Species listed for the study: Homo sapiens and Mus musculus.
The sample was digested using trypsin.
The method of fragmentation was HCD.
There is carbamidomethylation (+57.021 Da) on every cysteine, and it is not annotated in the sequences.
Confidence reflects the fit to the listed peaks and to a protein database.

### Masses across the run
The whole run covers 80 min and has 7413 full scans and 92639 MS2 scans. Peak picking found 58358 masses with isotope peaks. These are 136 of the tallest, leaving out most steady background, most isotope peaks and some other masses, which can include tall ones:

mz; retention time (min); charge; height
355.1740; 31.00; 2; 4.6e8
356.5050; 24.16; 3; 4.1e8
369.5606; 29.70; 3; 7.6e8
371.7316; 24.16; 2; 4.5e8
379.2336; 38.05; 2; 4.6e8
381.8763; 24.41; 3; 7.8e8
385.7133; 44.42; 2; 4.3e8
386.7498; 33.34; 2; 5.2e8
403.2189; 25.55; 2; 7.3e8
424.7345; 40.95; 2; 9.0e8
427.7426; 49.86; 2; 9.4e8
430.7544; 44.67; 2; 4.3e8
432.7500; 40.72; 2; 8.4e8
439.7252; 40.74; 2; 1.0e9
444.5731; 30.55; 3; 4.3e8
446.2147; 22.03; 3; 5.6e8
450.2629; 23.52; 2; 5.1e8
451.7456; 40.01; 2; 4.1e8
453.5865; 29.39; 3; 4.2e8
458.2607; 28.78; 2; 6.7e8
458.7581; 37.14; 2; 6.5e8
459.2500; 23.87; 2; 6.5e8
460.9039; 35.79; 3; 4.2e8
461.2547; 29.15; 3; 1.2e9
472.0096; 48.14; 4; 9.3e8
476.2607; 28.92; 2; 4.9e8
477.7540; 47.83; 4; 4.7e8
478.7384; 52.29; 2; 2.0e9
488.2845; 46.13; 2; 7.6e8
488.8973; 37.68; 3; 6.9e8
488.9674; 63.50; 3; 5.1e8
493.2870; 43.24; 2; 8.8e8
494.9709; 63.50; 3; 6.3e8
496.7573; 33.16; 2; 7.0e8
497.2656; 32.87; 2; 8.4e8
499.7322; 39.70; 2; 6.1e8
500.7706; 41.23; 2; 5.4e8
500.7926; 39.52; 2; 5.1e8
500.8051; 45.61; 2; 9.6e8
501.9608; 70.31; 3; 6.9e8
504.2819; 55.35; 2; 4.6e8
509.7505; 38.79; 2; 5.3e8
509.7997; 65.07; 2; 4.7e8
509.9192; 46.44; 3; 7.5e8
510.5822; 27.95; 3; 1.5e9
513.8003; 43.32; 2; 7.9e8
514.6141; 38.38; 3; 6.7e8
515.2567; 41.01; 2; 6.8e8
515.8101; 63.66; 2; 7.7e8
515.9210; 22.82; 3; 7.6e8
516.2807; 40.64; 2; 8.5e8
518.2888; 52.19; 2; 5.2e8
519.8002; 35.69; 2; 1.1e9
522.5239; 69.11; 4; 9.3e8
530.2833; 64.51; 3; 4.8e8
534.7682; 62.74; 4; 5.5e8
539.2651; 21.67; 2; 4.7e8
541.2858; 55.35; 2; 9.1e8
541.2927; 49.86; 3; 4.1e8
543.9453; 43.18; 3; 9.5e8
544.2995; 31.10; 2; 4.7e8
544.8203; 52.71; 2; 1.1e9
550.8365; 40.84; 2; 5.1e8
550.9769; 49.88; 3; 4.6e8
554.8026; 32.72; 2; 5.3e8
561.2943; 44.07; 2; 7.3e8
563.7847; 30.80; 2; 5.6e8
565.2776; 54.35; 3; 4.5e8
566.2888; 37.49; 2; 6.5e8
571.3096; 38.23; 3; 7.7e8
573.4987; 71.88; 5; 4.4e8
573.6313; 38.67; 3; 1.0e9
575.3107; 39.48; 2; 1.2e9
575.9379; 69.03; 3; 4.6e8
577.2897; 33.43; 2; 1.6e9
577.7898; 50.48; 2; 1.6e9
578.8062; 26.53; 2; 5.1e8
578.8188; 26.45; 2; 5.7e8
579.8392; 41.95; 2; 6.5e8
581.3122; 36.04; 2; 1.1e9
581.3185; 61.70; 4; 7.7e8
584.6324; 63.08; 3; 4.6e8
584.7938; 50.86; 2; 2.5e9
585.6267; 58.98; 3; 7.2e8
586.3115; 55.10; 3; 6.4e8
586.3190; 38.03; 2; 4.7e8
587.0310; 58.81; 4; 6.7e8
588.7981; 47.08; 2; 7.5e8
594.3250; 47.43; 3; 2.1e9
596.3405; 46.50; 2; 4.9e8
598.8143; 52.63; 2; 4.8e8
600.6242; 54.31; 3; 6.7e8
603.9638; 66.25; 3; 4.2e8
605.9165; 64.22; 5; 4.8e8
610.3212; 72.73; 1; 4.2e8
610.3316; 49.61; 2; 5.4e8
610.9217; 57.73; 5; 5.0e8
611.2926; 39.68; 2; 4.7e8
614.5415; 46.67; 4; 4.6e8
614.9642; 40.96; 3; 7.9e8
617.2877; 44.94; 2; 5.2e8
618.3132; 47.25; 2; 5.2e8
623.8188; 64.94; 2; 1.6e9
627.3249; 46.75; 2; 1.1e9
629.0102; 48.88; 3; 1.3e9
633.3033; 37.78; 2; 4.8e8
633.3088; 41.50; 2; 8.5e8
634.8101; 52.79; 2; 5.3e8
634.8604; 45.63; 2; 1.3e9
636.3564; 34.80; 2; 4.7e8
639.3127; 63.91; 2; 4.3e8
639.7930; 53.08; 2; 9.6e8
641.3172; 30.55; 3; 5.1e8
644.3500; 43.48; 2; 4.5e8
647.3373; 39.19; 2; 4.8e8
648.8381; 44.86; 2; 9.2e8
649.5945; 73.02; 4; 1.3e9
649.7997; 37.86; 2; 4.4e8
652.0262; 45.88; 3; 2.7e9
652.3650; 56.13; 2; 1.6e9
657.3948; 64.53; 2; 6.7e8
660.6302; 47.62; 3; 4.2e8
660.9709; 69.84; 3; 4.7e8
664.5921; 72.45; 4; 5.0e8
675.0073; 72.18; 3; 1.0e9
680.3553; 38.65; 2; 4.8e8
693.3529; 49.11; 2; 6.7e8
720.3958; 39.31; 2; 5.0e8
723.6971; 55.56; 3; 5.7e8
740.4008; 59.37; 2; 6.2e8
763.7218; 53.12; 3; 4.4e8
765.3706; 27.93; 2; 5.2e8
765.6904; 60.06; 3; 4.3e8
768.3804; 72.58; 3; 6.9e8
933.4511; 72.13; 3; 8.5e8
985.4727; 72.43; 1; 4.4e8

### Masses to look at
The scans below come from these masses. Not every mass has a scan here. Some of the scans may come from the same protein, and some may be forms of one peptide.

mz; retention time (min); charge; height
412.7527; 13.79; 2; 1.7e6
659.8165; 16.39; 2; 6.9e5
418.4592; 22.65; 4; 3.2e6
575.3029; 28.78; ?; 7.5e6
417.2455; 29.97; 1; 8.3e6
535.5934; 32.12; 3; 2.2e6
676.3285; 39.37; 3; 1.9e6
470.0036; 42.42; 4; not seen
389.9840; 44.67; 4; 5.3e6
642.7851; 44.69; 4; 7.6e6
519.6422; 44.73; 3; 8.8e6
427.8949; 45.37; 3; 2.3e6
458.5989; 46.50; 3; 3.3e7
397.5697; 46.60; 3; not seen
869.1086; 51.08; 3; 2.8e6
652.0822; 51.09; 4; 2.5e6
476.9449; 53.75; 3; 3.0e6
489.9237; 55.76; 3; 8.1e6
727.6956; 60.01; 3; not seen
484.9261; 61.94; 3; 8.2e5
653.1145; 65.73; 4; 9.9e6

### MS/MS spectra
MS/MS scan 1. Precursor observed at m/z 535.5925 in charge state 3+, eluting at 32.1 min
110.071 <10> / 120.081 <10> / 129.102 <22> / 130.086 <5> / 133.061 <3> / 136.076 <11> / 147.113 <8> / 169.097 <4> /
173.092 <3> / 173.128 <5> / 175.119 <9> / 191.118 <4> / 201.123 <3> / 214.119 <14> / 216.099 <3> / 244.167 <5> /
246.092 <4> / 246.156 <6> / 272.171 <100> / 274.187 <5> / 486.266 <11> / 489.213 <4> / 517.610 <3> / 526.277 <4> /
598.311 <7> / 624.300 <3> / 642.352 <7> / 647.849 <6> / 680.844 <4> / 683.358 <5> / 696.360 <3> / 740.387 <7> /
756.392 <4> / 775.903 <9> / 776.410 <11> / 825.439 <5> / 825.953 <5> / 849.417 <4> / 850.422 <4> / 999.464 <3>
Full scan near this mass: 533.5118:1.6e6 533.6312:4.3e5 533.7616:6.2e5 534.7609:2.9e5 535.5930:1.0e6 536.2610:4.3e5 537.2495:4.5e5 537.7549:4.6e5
Fragment assignments: 175.119 y1 +R | 272.171 y2 +P | 486.266 y4 +VD | 642.352 y6 +GV | 756.392 y7 +N | 214.119 b2 +VN | 489.213 b5 +MSG | 246.092 NM internal
Interpretation: VNMSGVSSSNGVVDPR 90%

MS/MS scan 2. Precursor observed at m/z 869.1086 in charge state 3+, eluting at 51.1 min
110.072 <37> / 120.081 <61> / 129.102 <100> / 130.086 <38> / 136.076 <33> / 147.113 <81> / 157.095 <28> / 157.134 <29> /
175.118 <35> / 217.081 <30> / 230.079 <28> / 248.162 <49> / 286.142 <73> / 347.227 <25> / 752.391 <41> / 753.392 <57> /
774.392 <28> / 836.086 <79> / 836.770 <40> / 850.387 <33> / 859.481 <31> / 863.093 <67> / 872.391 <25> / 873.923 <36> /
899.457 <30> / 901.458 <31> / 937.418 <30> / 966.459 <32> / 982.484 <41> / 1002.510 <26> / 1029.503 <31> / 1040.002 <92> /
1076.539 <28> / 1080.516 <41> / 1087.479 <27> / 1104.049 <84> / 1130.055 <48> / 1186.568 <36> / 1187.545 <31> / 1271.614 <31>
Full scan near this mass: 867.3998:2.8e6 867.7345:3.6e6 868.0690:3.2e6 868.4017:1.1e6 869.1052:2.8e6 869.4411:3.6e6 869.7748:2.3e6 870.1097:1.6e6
Fragment assignments: 147.113 y1 +K | 248.162 y2 +T | 347.227 y3 +V | 982.484 y19^2+ | 1040.002 y20^2+ +D | 1104.049 y21^2+ +K | 836.086 y24^3+ +GEL | 157.095 b2 +VG | 286.142 b3 +E | 872.391 b8 | 873.923 b15^2+ | 966.459 b18^2+ +GAG | 1080.516 b21^2+ +NGG | 1130.055 b22^2+ +V | 130.086 y1-NH3 | 129.102 a2 | 863.093 p-H2O^3+ | 217.081 SE internal | 120.081 F immonium
Interpretation: VGELKDDDFERISELGAGNGGVVTK 99%

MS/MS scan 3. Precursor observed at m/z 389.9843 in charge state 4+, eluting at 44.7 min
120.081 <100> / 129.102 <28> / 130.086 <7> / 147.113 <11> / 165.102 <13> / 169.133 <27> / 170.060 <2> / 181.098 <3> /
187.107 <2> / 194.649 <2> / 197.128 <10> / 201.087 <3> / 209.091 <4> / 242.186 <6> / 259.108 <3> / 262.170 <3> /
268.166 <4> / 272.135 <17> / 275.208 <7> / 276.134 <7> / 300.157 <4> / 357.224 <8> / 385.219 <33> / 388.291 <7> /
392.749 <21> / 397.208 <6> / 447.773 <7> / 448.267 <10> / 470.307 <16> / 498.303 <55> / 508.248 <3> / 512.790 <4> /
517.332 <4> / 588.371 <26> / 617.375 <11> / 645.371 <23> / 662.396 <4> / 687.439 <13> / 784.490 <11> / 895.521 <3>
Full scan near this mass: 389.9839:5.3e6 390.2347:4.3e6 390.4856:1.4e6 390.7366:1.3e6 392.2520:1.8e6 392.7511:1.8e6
Fragment assignments: 147.113 y1 +K | 275.208 y2 +K | 388.291 y3 +L | 194.649 y3^2+ | 517.332 y4 +E | 588.371 y5 +A | 687.439 y6 +V | 784.490 y7 +P | 392.749 y7^2+ | 262.170 y7^3+ | 272.135 b2 +RD | 385.219 b3 +L | 498.303 b4 +L | 645.371 b5 +F | 129.102 y1-H2O | 130.086 y1-NH3 | 895.521 y8-NH3 | 447.773 y8-H2O^2+ | 448.267 y8-NH3^2+ | 357.224 a3 | 470.307 a4 | 617.375 a5 | 169.133 PV-CO internal | 197.128 PV internal | 201.087 AE internal | 242.186 LK internal | 268.166 PVA internal | 276.134 FQ internal | 300.157 VAE internal | 397.208 PVAE internal | 120.081 F immonium
Interpretation: RDLLFQPVAELKK 99%

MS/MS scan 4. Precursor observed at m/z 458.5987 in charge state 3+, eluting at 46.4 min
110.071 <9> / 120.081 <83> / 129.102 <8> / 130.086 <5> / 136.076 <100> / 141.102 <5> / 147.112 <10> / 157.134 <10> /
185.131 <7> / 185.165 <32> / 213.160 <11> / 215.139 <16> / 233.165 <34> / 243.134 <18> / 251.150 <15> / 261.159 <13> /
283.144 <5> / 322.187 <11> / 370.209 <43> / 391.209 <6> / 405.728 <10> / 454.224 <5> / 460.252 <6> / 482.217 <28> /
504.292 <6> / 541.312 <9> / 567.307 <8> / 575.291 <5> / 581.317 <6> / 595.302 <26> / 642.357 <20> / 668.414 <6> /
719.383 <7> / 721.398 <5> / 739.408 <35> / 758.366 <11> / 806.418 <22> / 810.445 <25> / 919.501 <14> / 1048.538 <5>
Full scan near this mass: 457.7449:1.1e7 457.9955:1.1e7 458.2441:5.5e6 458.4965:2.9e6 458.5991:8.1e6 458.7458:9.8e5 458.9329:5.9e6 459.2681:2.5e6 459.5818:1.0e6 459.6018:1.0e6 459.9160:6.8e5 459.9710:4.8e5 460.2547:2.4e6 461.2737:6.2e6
Fragment assignments: 147.112 y1 +K | 719.383 y6 | 806.418 y7 +S | 919.501 y8 +L | 460.252 y8^2+ | 1048.538 y9 +E | 581.317 y10^2+ +L | 213.160 b2 +LV | 129.102 y1-H2O | 130.086 y1-NH3 | 185.165 a2
Interpretation: LVLELSGEMVRK 99%
Another precursor seems to contribute: IHACLYFIAPTGHSLK (4+), giving 251.150 b2 | 322.187 b3 | 482.217 b4 | 541.312 y5 | 595.302 b5 | 642.357 y6 | 739.408 y7 | 758.366 b6 | 810.445 y8

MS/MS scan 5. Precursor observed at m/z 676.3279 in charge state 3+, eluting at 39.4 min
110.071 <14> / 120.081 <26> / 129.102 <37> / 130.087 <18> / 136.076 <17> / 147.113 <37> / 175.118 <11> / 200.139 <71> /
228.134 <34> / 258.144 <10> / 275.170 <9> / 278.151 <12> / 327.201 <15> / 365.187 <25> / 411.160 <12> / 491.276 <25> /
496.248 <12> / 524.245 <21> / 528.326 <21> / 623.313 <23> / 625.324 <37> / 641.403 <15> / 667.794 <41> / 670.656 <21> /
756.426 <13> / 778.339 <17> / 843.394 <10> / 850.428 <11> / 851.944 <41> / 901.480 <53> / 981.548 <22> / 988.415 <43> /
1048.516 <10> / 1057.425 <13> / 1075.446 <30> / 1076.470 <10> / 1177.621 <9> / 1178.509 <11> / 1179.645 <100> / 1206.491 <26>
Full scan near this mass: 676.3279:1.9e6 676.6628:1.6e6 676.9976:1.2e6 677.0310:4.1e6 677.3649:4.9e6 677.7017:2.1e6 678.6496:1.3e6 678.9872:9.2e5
Fragment assignments: no assignments
Interpretation: unknown

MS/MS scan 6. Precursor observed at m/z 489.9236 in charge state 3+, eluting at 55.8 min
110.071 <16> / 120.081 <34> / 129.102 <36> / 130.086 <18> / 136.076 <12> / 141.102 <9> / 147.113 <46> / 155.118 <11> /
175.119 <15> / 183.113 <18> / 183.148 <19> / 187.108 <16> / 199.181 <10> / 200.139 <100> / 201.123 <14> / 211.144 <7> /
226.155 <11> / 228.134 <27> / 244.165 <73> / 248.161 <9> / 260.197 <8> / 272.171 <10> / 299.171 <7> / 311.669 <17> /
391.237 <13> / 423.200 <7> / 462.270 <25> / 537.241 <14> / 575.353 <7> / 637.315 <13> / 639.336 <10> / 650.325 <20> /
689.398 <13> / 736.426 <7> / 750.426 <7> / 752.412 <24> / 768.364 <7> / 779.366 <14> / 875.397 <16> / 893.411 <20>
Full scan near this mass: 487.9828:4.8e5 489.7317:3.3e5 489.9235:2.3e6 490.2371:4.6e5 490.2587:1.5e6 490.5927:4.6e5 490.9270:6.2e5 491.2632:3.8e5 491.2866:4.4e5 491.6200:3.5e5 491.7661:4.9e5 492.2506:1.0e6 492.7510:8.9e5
Fragment assignments: 147.113 y1 +K | 244.165 y2 +P | 391.237 y3 +F | 462.270 y4 +A | 575.353 y5 +I | 689.398 y6 +N | 423.200 b4 | 537.241 b5 +N | 650.325 b6 +L | 779.366 b7 +E | 893.411 b8 +N | 129.102 y1-H2O | 130.086 y1-NH3 | 226.155 y2-H2O | 875.397 b8-H2O | 200.139 NL-CO internal | 228.134 NL internal | 299.171 NIA internal | 110.071 H immonium | 120.081 F immonium
Interpretation: DGIHNLENIAFPK 99%

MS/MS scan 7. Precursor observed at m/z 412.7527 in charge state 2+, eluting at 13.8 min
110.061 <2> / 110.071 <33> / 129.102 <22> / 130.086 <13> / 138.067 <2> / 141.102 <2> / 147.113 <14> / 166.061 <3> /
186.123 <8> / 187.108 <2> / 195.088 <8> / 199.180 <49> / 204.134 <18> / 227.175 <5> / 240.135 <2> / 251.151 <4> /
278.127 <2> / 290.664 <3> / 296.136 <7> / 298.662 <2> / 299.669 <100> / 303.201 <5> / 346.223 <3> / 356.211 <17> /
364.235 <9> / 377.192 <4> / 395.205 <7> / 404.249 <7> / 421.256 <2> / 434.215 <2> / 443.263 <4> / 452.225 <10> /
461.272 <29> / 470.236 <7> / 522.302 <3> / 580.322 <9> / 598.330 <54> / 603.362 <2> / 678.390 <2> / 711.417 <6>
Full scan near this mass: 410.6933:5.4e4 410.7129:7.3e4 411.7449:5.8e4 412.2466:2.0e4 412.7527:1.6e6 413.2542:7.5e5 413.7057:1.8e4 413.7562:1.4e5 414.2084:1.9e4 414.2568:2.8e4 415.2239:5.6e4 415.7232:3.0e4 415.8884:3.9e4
Fragment assignments: 147.113 y1 +K | 204.134 y2 +G | 303.201 y3 +V | 404.249 y4 +T | 461.272 y5 +G | 598.330 y6 +H | 299.669 y6^2+ | 711.417 y7 +I | 356.211 y7^2+ | 227.175 b2 +LI | 364.235 b3 +H | 421.256 b4 +G | 522.302 b5 +T | 678.390 b7 +VG | 129.102 y1-H2O | 130.086 y1-NH3 | 186.123 y2-H2O | 187.108 y2-NH3 | 443.263 y5-H2O | 580.322 y6-H2O | 290.664 y6-H2O^2+ | 346.223 b3-H2O | 603.362 b6-H2O | 199.180 a2 | 195.088 HG internal | 251.151 IH internal | 278.127 HGT-H2O internal | 296.136 HGT internal | 395.205 HGTV internal | 110.071 H immonium
Interpretation: LIHGTVGK 99%

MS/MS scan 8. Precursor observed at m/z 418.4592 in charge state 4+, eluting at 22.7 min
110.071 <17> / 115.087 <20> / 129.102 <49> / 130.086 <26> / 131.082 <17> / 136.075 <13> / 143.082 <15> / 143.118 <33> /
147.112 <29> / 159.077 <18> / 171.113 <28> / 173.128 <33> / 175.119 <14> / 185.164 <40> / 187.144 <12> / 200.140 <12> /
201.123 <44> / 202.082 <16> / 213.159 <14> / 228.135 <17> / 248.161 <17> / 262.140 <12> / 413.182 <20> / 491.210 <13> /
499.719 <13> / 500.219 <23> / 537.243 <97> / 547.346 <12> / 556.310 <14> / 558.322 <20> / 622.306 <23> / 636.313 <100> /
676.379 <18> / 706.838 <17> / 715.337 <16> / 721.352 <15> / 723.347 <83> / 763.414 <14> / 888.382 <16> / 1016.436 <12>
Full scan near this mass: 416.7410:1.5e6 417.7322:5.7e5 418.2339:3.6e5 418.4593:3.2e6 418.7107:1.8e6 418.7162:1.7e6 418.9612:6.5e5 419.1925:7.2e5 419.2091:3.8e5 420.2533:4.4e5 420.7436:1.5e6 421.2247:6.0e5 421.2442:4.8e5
Fragment assignments: 147.112 y1 +K | 262.140 y2 +D | 888.382 y7 | 1016.436 y8 +Q | 715.337 y12^2+ | 171.113 b2 +VA | 556.310 b6 | 129.102 y1-H2O | 130.086 y1-NH3 | 499.719 y8-H2O^2+ | 500.219 y8-NH3^2+ | 706.838 y12-NH3^2+ | 143.118 a2 | 110.071 H immonium
Interpretation: VAASNIVQMKDDHDK 99%

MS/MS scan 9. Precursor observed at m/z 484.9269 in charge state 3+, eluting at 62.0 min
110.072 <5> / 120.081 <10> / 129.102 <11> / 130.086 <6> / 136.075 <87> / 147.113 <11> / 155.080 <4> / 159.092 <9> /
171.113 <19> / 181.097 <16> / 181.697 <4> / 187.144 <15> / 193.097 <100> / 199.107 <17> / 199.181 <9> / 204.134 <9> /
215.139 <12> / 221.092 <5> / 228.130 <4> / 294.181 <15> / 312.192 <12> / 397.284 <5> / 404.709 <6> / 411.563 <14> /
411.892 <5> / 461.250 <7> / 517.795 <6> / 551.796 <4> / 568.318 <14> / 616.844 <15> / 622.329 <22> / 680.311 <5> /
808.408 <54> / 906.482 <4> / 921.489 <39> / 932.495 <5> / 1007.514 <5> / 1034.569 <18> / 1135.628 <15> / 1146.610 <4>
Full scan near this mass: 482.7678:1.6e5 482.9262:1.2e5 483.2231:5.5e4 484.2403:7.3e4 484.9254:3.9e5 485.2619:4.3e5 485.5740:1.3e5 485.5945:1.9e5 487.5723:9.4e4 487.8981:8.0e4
Fragment assignments: 147.113 y1 +K | 204.134 y2 +G | 622.329 y5 +FRD | 808.408 y6 +W | 404.709 y6^2+ | 921.489 y7 +L | 461.250 y7^2+ | 1034.569 y8 +L | 517.795 y8^2+ | 1135.628 y9 +T | 568.318 y9^2+ | 616.844 y10^2+ +P | 411.563 y10^3+ | 221.092 b2 +GY | 129.102 y1-H2O | 130.086 y1-NH3 | 193.097 a2 | 171.113 PT-CO internal | 181.097 PT-H2O internal | 187.144 TL-CO internal | 199.107 PT internal | 215.139 TL internal | 294.181 PTL-H2O internal | 312.192 PTL internal | 120.081 F immonium | 136.075 Y immonium | 159.092 W immonium
Interpretation: GYPTLLWFRDGK 99%

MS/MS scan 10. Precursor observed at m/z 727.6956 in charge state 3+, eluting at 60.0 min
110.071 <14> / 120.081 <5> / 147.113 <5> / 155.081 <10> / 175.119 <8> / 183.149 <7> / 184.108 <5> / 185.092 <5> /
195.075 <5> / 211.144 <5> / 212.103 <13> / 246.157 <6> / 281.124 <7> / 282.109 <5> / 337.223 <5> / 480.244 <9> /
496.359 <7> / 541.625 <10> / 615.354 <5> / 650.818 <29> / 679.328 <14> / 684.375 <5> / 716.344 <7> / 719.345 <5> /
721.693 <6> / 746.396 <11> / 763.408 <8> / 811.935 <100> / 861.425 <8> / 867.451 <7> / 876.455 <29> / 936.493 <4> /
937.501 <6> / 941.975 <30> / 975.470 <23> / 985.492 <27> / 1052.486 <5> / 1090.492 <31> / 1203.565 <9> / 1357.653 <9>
Fragment assignments: 175.119 y1 +R | 684.375 y12^2+ | 763.408 y14^2+ +SA | 811.935 y15^2+ +P | 876.455 y16^2+ +E | 941.975 y17^2+ +M | 985.492 y18^2+ +S | 212.103 b2 +NP | 867.451 y16-H2O^2+ | 195.075 b2-NH3 | 281.124 b3-H2O | 282.109 b3-NH3 | 184.108 a2 | 721.693 p-H2O^3+ | 185.092 PS internal | 120.081 F immonium
Interpretation: NPSMEPSASTPFRVTGFLSR 90%

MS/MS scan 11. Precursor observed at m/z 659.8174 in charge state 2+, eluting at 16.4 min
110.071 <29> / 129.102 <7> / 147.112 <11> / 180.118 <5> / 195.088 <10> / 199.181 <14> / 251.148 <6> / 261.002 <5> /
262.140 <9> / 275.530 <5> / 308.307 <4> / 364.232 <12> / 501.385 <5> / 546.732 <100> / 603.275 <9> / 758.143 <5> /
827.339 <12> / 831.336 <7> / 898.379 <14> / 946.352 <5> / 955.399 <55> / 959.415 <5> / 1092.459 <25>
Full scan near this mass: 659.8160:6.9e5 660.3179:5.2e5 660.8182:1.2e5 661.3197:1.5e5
Fragment assignments: 147.112 y1 +K | 262.140 y2 +D | 827.339 y7 | 898.379 y8 +A | 955.399 y9 +G | 1092.459 y10 +H | 546.732 y10^2+ | 603.275 y11^2+ +I | 364.232 b3 +IIH | 129.102 y1-H2O | 199.181 a2 | 195.088 HG internal | 251.148 IH internal | 110.071 H immonium
Interpretation: IIHGAGYSEEDK 99%

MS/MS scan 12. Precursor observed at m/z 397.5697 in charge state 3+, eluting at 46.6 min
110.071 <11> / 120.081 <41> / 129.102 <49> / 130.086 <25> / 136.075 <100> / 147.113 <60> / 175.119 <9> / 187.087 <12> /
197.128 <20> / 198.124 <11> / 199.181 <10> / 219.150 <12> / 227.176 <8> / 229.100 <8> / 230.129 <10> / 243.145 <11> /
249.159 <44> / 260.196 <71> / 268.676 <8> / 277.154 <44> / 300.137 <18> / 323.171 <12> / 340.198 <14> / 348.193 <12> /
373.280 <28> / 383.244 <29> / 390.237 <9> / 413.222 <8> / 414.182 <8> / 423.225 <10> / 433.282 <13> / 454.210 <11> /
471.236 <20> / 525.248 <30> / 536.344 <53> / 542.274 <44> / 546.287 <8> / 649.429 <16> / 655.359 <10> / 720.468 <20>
Fragment assignments: 147.113 y1 +K | 260.196 y2 +L | 373.280 y3 +I | 536.344 y4 +Y | 268.676 y4^2+ | 649.429 y5 +L | 720.468 y6 +A | 243.145 b2 +KN | 340.198 b3 +P | 471.236 b4 +M | 542.274 b5 +A | 655.359 b6 +L | 129.102 y1-H2O | 130.086 y1-NH3 | 323.171 b3-NH3 | 454.210 b4-NH3 | 525.248 b5-NH3 | 199.181 IL-CO internal | 227.176 IL internal | 229.100 PM internal | 249.159 LY-CO internal | 277.154 LY internal | 300.137 PMA internal | 348.193 ALY internal | 390.237 LYI internal | 413.222 PMAL internal | 414.182 NPMA internal | 136.075 Y immonium
Interpretation: KNPMALYILK 99%

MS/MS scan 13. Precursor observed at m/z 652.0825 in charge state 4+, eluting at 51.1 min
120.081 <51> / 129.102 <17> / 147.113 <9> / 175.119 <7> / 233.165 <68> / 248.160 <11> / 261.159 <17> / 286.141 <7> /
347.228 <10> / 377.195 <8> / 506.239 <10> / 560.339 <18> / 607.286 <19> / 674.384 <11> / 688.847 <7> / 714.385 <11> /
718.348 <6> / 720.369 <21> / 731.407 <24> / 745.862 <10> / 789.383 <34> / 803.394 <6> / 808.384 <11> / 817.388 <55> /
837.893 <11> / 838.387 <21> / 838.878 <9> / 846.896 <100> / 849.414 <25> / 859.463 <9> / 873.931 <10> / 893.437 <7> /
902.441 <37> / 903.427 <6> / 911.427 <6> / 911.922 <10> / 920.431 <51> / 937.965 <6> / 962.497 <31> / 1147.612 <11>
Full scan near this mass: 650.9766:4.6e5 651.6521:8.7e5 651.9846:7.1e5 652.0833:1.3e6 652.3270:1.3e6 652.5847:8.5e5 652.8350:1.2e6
The same neutral mass as scan 2, in a different charge state and at about the same time. The peaks in common include that scan's b3, b15^2+, y1, y2 and y3.
Fragment assignments: 147.113 y1 +K | 248.160 y2 +T | 347.228 y3 +V | 560.339 y6 +GGV | 674.384 y7 +N | 731.407 y8 +G | 859.463 y10 +GA | 286.141 b3 +VGE | 817.388 b14^2+ | 873.931 b15^2+ +L | 902.441 b16^2+ +G | 937.965 b17^2+ +A | 714.385 y8-NH3 | 808.384 b14-H2O^2+ | 893.437 b16-H2O^2+ | 129.102 a2 | 120.081 F immonium
Interpretation: VGELKDDDFERISELGAGNGGVVTK 90%
Another precursor seems to contribute: LFDSNNDGKLELTEMAR (3+), giving 175.119 y1 | 261.159 b2 | 377.195 y3 | 506.239 y4 | 607.286 y5 | 720.369 y6 | 849.414 y7 | 962.497 y8 | 1147.612 y10

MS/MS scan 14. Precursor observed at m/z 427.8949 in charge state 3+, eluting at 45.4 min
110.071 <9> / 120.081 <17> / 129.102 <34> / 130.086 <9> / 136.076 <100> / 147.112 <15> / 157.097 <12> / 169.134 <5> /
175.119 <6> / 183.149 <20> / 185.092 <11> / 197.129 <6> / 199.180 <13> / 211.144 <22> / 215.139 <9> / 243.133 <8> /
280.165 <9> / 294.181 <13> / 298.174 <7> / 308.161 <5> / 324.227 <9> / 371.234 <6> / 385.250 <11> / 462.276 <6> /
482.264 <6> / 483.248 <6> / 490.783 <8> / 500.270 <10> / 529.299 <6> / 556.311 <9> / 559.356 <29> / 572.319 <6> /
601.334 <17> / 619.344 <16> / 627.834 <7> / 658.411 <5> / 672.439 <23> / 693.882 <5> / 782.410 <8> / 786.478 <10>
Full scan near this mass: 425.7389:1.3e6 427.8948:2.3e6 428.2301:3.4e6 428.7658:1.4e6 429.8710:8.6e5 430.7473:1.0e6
Fragment assignments: 147.112 y1 +K | 294.181 y2 +F | 619.344 y5 +ET[-18.0106]L | 782.410 y6 +Y | 500.270 b4 | 129.102 y1-H2O | 130.086 y1-NH3 | 601.334 y5-H2O | 482.264 b4-H2O | 483.248 b4-NH3 | 169.134 T[-18.0106]L-CO internal | 197.129 T[-18.0106]L internal | 215.139 LE-CO internal | 243.133 LE internal | 120.081 F immonium | 136.076 Y immonium
Interpretation: KLEEYET[-18.0106]LFK 65%; else KLEEYE[-18.0106]TLFK 25%
These differ only in where the modification sits.

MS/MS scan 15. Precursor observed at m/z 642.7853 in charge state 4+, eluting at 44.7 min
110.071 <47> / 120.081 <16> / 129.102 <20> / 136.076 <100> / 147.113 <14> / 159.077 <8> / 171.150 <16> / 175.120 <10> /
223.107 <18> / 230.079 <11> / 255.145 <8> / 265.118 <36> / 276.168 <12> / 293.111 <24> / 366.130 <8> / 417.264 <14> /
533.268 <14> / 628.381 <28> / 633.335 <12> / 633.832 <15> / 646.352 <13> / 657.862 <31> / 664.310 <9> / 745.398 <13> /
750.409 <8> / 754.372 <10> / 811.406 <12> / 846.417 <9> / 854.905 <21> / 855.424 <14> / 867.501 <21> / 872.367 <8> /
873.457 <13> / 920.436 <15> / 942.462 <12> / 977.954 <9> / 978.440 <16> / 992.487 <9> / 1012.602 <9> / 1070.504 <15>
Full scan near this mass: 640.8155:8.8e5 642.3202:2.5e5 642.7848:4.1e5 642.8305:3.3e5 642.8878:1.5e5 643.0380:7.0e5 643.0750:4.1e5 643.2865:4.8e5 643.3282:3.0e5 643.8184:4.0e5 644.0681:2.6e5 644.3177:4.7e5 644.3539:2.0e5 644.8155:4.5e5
Fragment assignments: 664.310 y5 | 992.487 y8 +SLQ | 811.406 y14^2+ | 854.905 y15^2+ +S | 920.436 y16^2+ +M | 977.954 y17^2+ +D | 293.111 b2 +YE | 846.417 y15-NH3^2+ | 265.118 a2 | 159.077 AS internal | 366.130 SYD internal | 110.071 H immonium | 136.076 Y immonium
Interpretation: YEASYDMSDSGKLESLQHHEEL 90%

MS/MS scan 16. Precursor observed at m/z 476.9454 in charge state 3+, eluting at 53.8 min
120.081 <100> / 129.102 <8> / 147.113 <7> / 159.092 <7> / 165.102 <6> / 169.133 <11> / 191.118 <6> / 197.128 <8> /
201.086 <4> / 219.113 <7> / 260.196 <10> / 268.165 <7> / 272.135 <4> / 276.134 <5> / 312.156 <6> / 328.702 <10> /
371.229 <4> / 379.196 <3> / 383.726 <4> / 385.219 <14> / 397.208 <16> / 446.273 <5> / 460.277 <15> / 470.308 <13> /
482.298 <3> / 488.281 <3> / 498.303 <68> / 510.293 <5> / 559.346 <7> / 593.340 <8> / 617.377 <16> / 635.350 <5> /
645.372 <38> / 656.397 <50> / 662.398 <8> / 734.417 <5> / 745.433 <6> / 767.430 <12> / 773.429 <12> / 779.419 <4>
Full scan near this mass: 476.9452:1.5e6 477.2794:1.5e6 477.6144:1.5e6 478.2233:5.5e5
Compared with scan 3, the neutral mass is about 128.09 Da lighter. Shared peaks include scan 3's b2, b3, b4, b5 and y1. Shifted by that mass, divided by the ion's charge: that scan's y3 to 260.196 (y2 here), y5 to 460.277 (y4 here), y6 to 559.346 (y5 here), y7 to 656.397 (y6 here), y7^2+ to 328.702 (y6^2+ here).
Fragment assignments: 147.113 y1 +K | 260.196 y2 +L | 460.277 y4 +AE | 559.346 y5 +V | 656.397 y6 +P | 328.702 y6^2+ | 272.135 b2 +RD | 385.219 b3 +L | 498.303 b4 +L | 645.372 b5 +F | 773.429 b6 +Q | 129.102 y1-H2O | 371.229 y3-H2O | 767.430 y7-NH3 | 383.726 y7-H2O^2+ | 470.308 a4 | 617.377 a5 | 745.433 a6 | 169.133 PV-CO internal | 197.128 PV internal | 201.086 AE internal | 268.165 PVA internal | 276.134 FQ internal | 397.208 PVAE internal | 510.293 PVAEL internal | 120.081 F immonium
Interpretation: RDLLFQPVAELK 99%

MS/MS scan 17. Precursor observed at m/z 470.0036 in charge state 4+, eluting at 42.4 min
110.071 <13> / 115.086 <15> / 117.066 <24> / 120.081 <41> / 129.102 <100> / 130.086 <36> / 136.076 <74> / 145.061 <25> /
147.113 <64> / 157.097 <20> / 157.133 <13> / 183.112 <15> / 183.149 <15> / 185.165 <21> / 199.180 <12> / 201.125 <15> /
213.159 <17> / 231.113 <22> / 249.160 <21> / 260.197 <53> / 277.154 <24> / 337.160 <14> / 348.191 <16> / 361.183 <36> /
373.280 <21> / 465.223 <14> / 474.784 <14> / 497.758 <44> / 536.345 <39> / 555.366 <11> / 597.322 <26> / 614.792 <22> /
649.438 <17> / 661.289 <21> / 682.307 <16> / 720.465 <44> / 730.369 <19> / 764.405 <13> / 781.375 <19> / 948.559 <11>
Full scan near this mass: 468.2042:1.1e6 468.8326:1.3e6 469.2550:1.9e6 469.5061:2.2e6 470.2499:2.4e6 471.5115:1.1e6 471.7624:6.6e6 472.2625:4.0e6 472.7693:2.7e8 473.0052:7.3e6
Relative to scan 12, this peptide measures about 686.30 Da heavier. Shared peaks include that scan's y1, y2, y3, y4, y5 and y6.
Fragment assignments: 147.113 y1 +K | 260.197 y2 +L | 373.280 y3 +I | 536.345 y4 +Y | 649.438 y5 +L | 720.465 y6 +A | 948.559 y8 +PM | 474.784 y8^2+ | 597.322 y15^3+ | 145.061 b2 +SG | 465.223 b8^2+ | 614.792 b11^2+ +PMA | 129.102 y1-H2O | 130.086 y1-NH3 | 117.066 a2 | 249.160 LY-CO internal | 277.154 LY internal | 348.191 ALY internal | 136.076 Y immonium
Interpretation: SGEQERKNPMALYILK 99%

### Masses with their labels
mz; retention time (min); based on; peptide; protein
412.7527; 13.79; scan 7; LIHGTVGK; Hepacam
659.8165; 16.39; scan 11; IIHGAGYSEEDK; Gna11
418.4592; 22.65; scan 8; VAASNIVQMKDDHDK; Psmb2
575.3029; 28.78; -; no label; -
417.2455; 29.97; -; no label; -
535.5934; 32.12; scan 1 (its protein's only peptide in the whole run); VNMSGVSSSNGVVDPR; Ube2v1 (rests on one peptide)
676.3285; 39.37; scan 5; no label; -
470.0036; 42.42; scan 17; SGEQERKNPMALYILK; Hepacam
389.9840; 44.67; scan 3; RDLLFQPVAELKK; Pfkp
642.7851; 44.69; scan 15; YEASYDMSDSGKLESLQHHEEL; Pfkp
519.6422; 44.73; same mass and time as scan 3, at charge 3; RDLLFQPVAELKK; Pfkp
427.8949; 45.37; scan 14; KLEEYET[-18.0106]LFK (site uncertain); Dab2ip
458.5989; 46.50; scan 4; LVLELSGEMVRK; Ndufs2
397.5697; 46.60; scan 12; KNPMALYILK; Hepacam
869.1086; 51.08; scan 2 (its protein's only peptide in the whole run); VGELKDDDFERISELGAGNGGVVTK; MAP2K2 (rests on one peptide)
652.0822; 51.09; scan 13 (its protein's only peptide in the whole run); VGELKDDDFERISELGAGNGGVVTK; MAP2K2 (rests on one peptide)
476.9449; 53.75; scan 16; RDLLFQPVAELK; Pfkp
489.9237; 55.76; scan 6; DGIHNLENIAFPK; Psmb2
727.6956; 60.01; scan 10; NPSMEPSASTPFRVTGFLSR; Dab2ip
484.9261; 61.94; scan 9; GYPTLLWFRDGK; Txndc5
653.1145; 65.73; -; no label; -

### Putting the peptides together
- Scans 3, 15 and 16: 3 peptides of ATP-dependent 6-phosphofructokinase, platelet type (Pfkp, Q9WUA3). These scans cover residues 724-736 and 763-784 of its 784 residues.
- Scans 6 and 8: 2 peptides of Proteasome subunit beta type-2 (Psmb2, Q9R1P3). These scans cover residues 20-34 and 186-198 of its 201 residues.
- Scans 7, 12 and 17: 3 peptides of Hepatic and glial cell adhesion molecule (Hepacam, Q640R3). These scans cover residues 42-49 and 301-316 of its 418 residues.
- Scans 10 and 14: 2 peptides of Disabled homolog 2-interacting protein (Dab2ip, Q3UHC7). These scans cover residues 62-81 and 1055-1064 of its 1189 residues.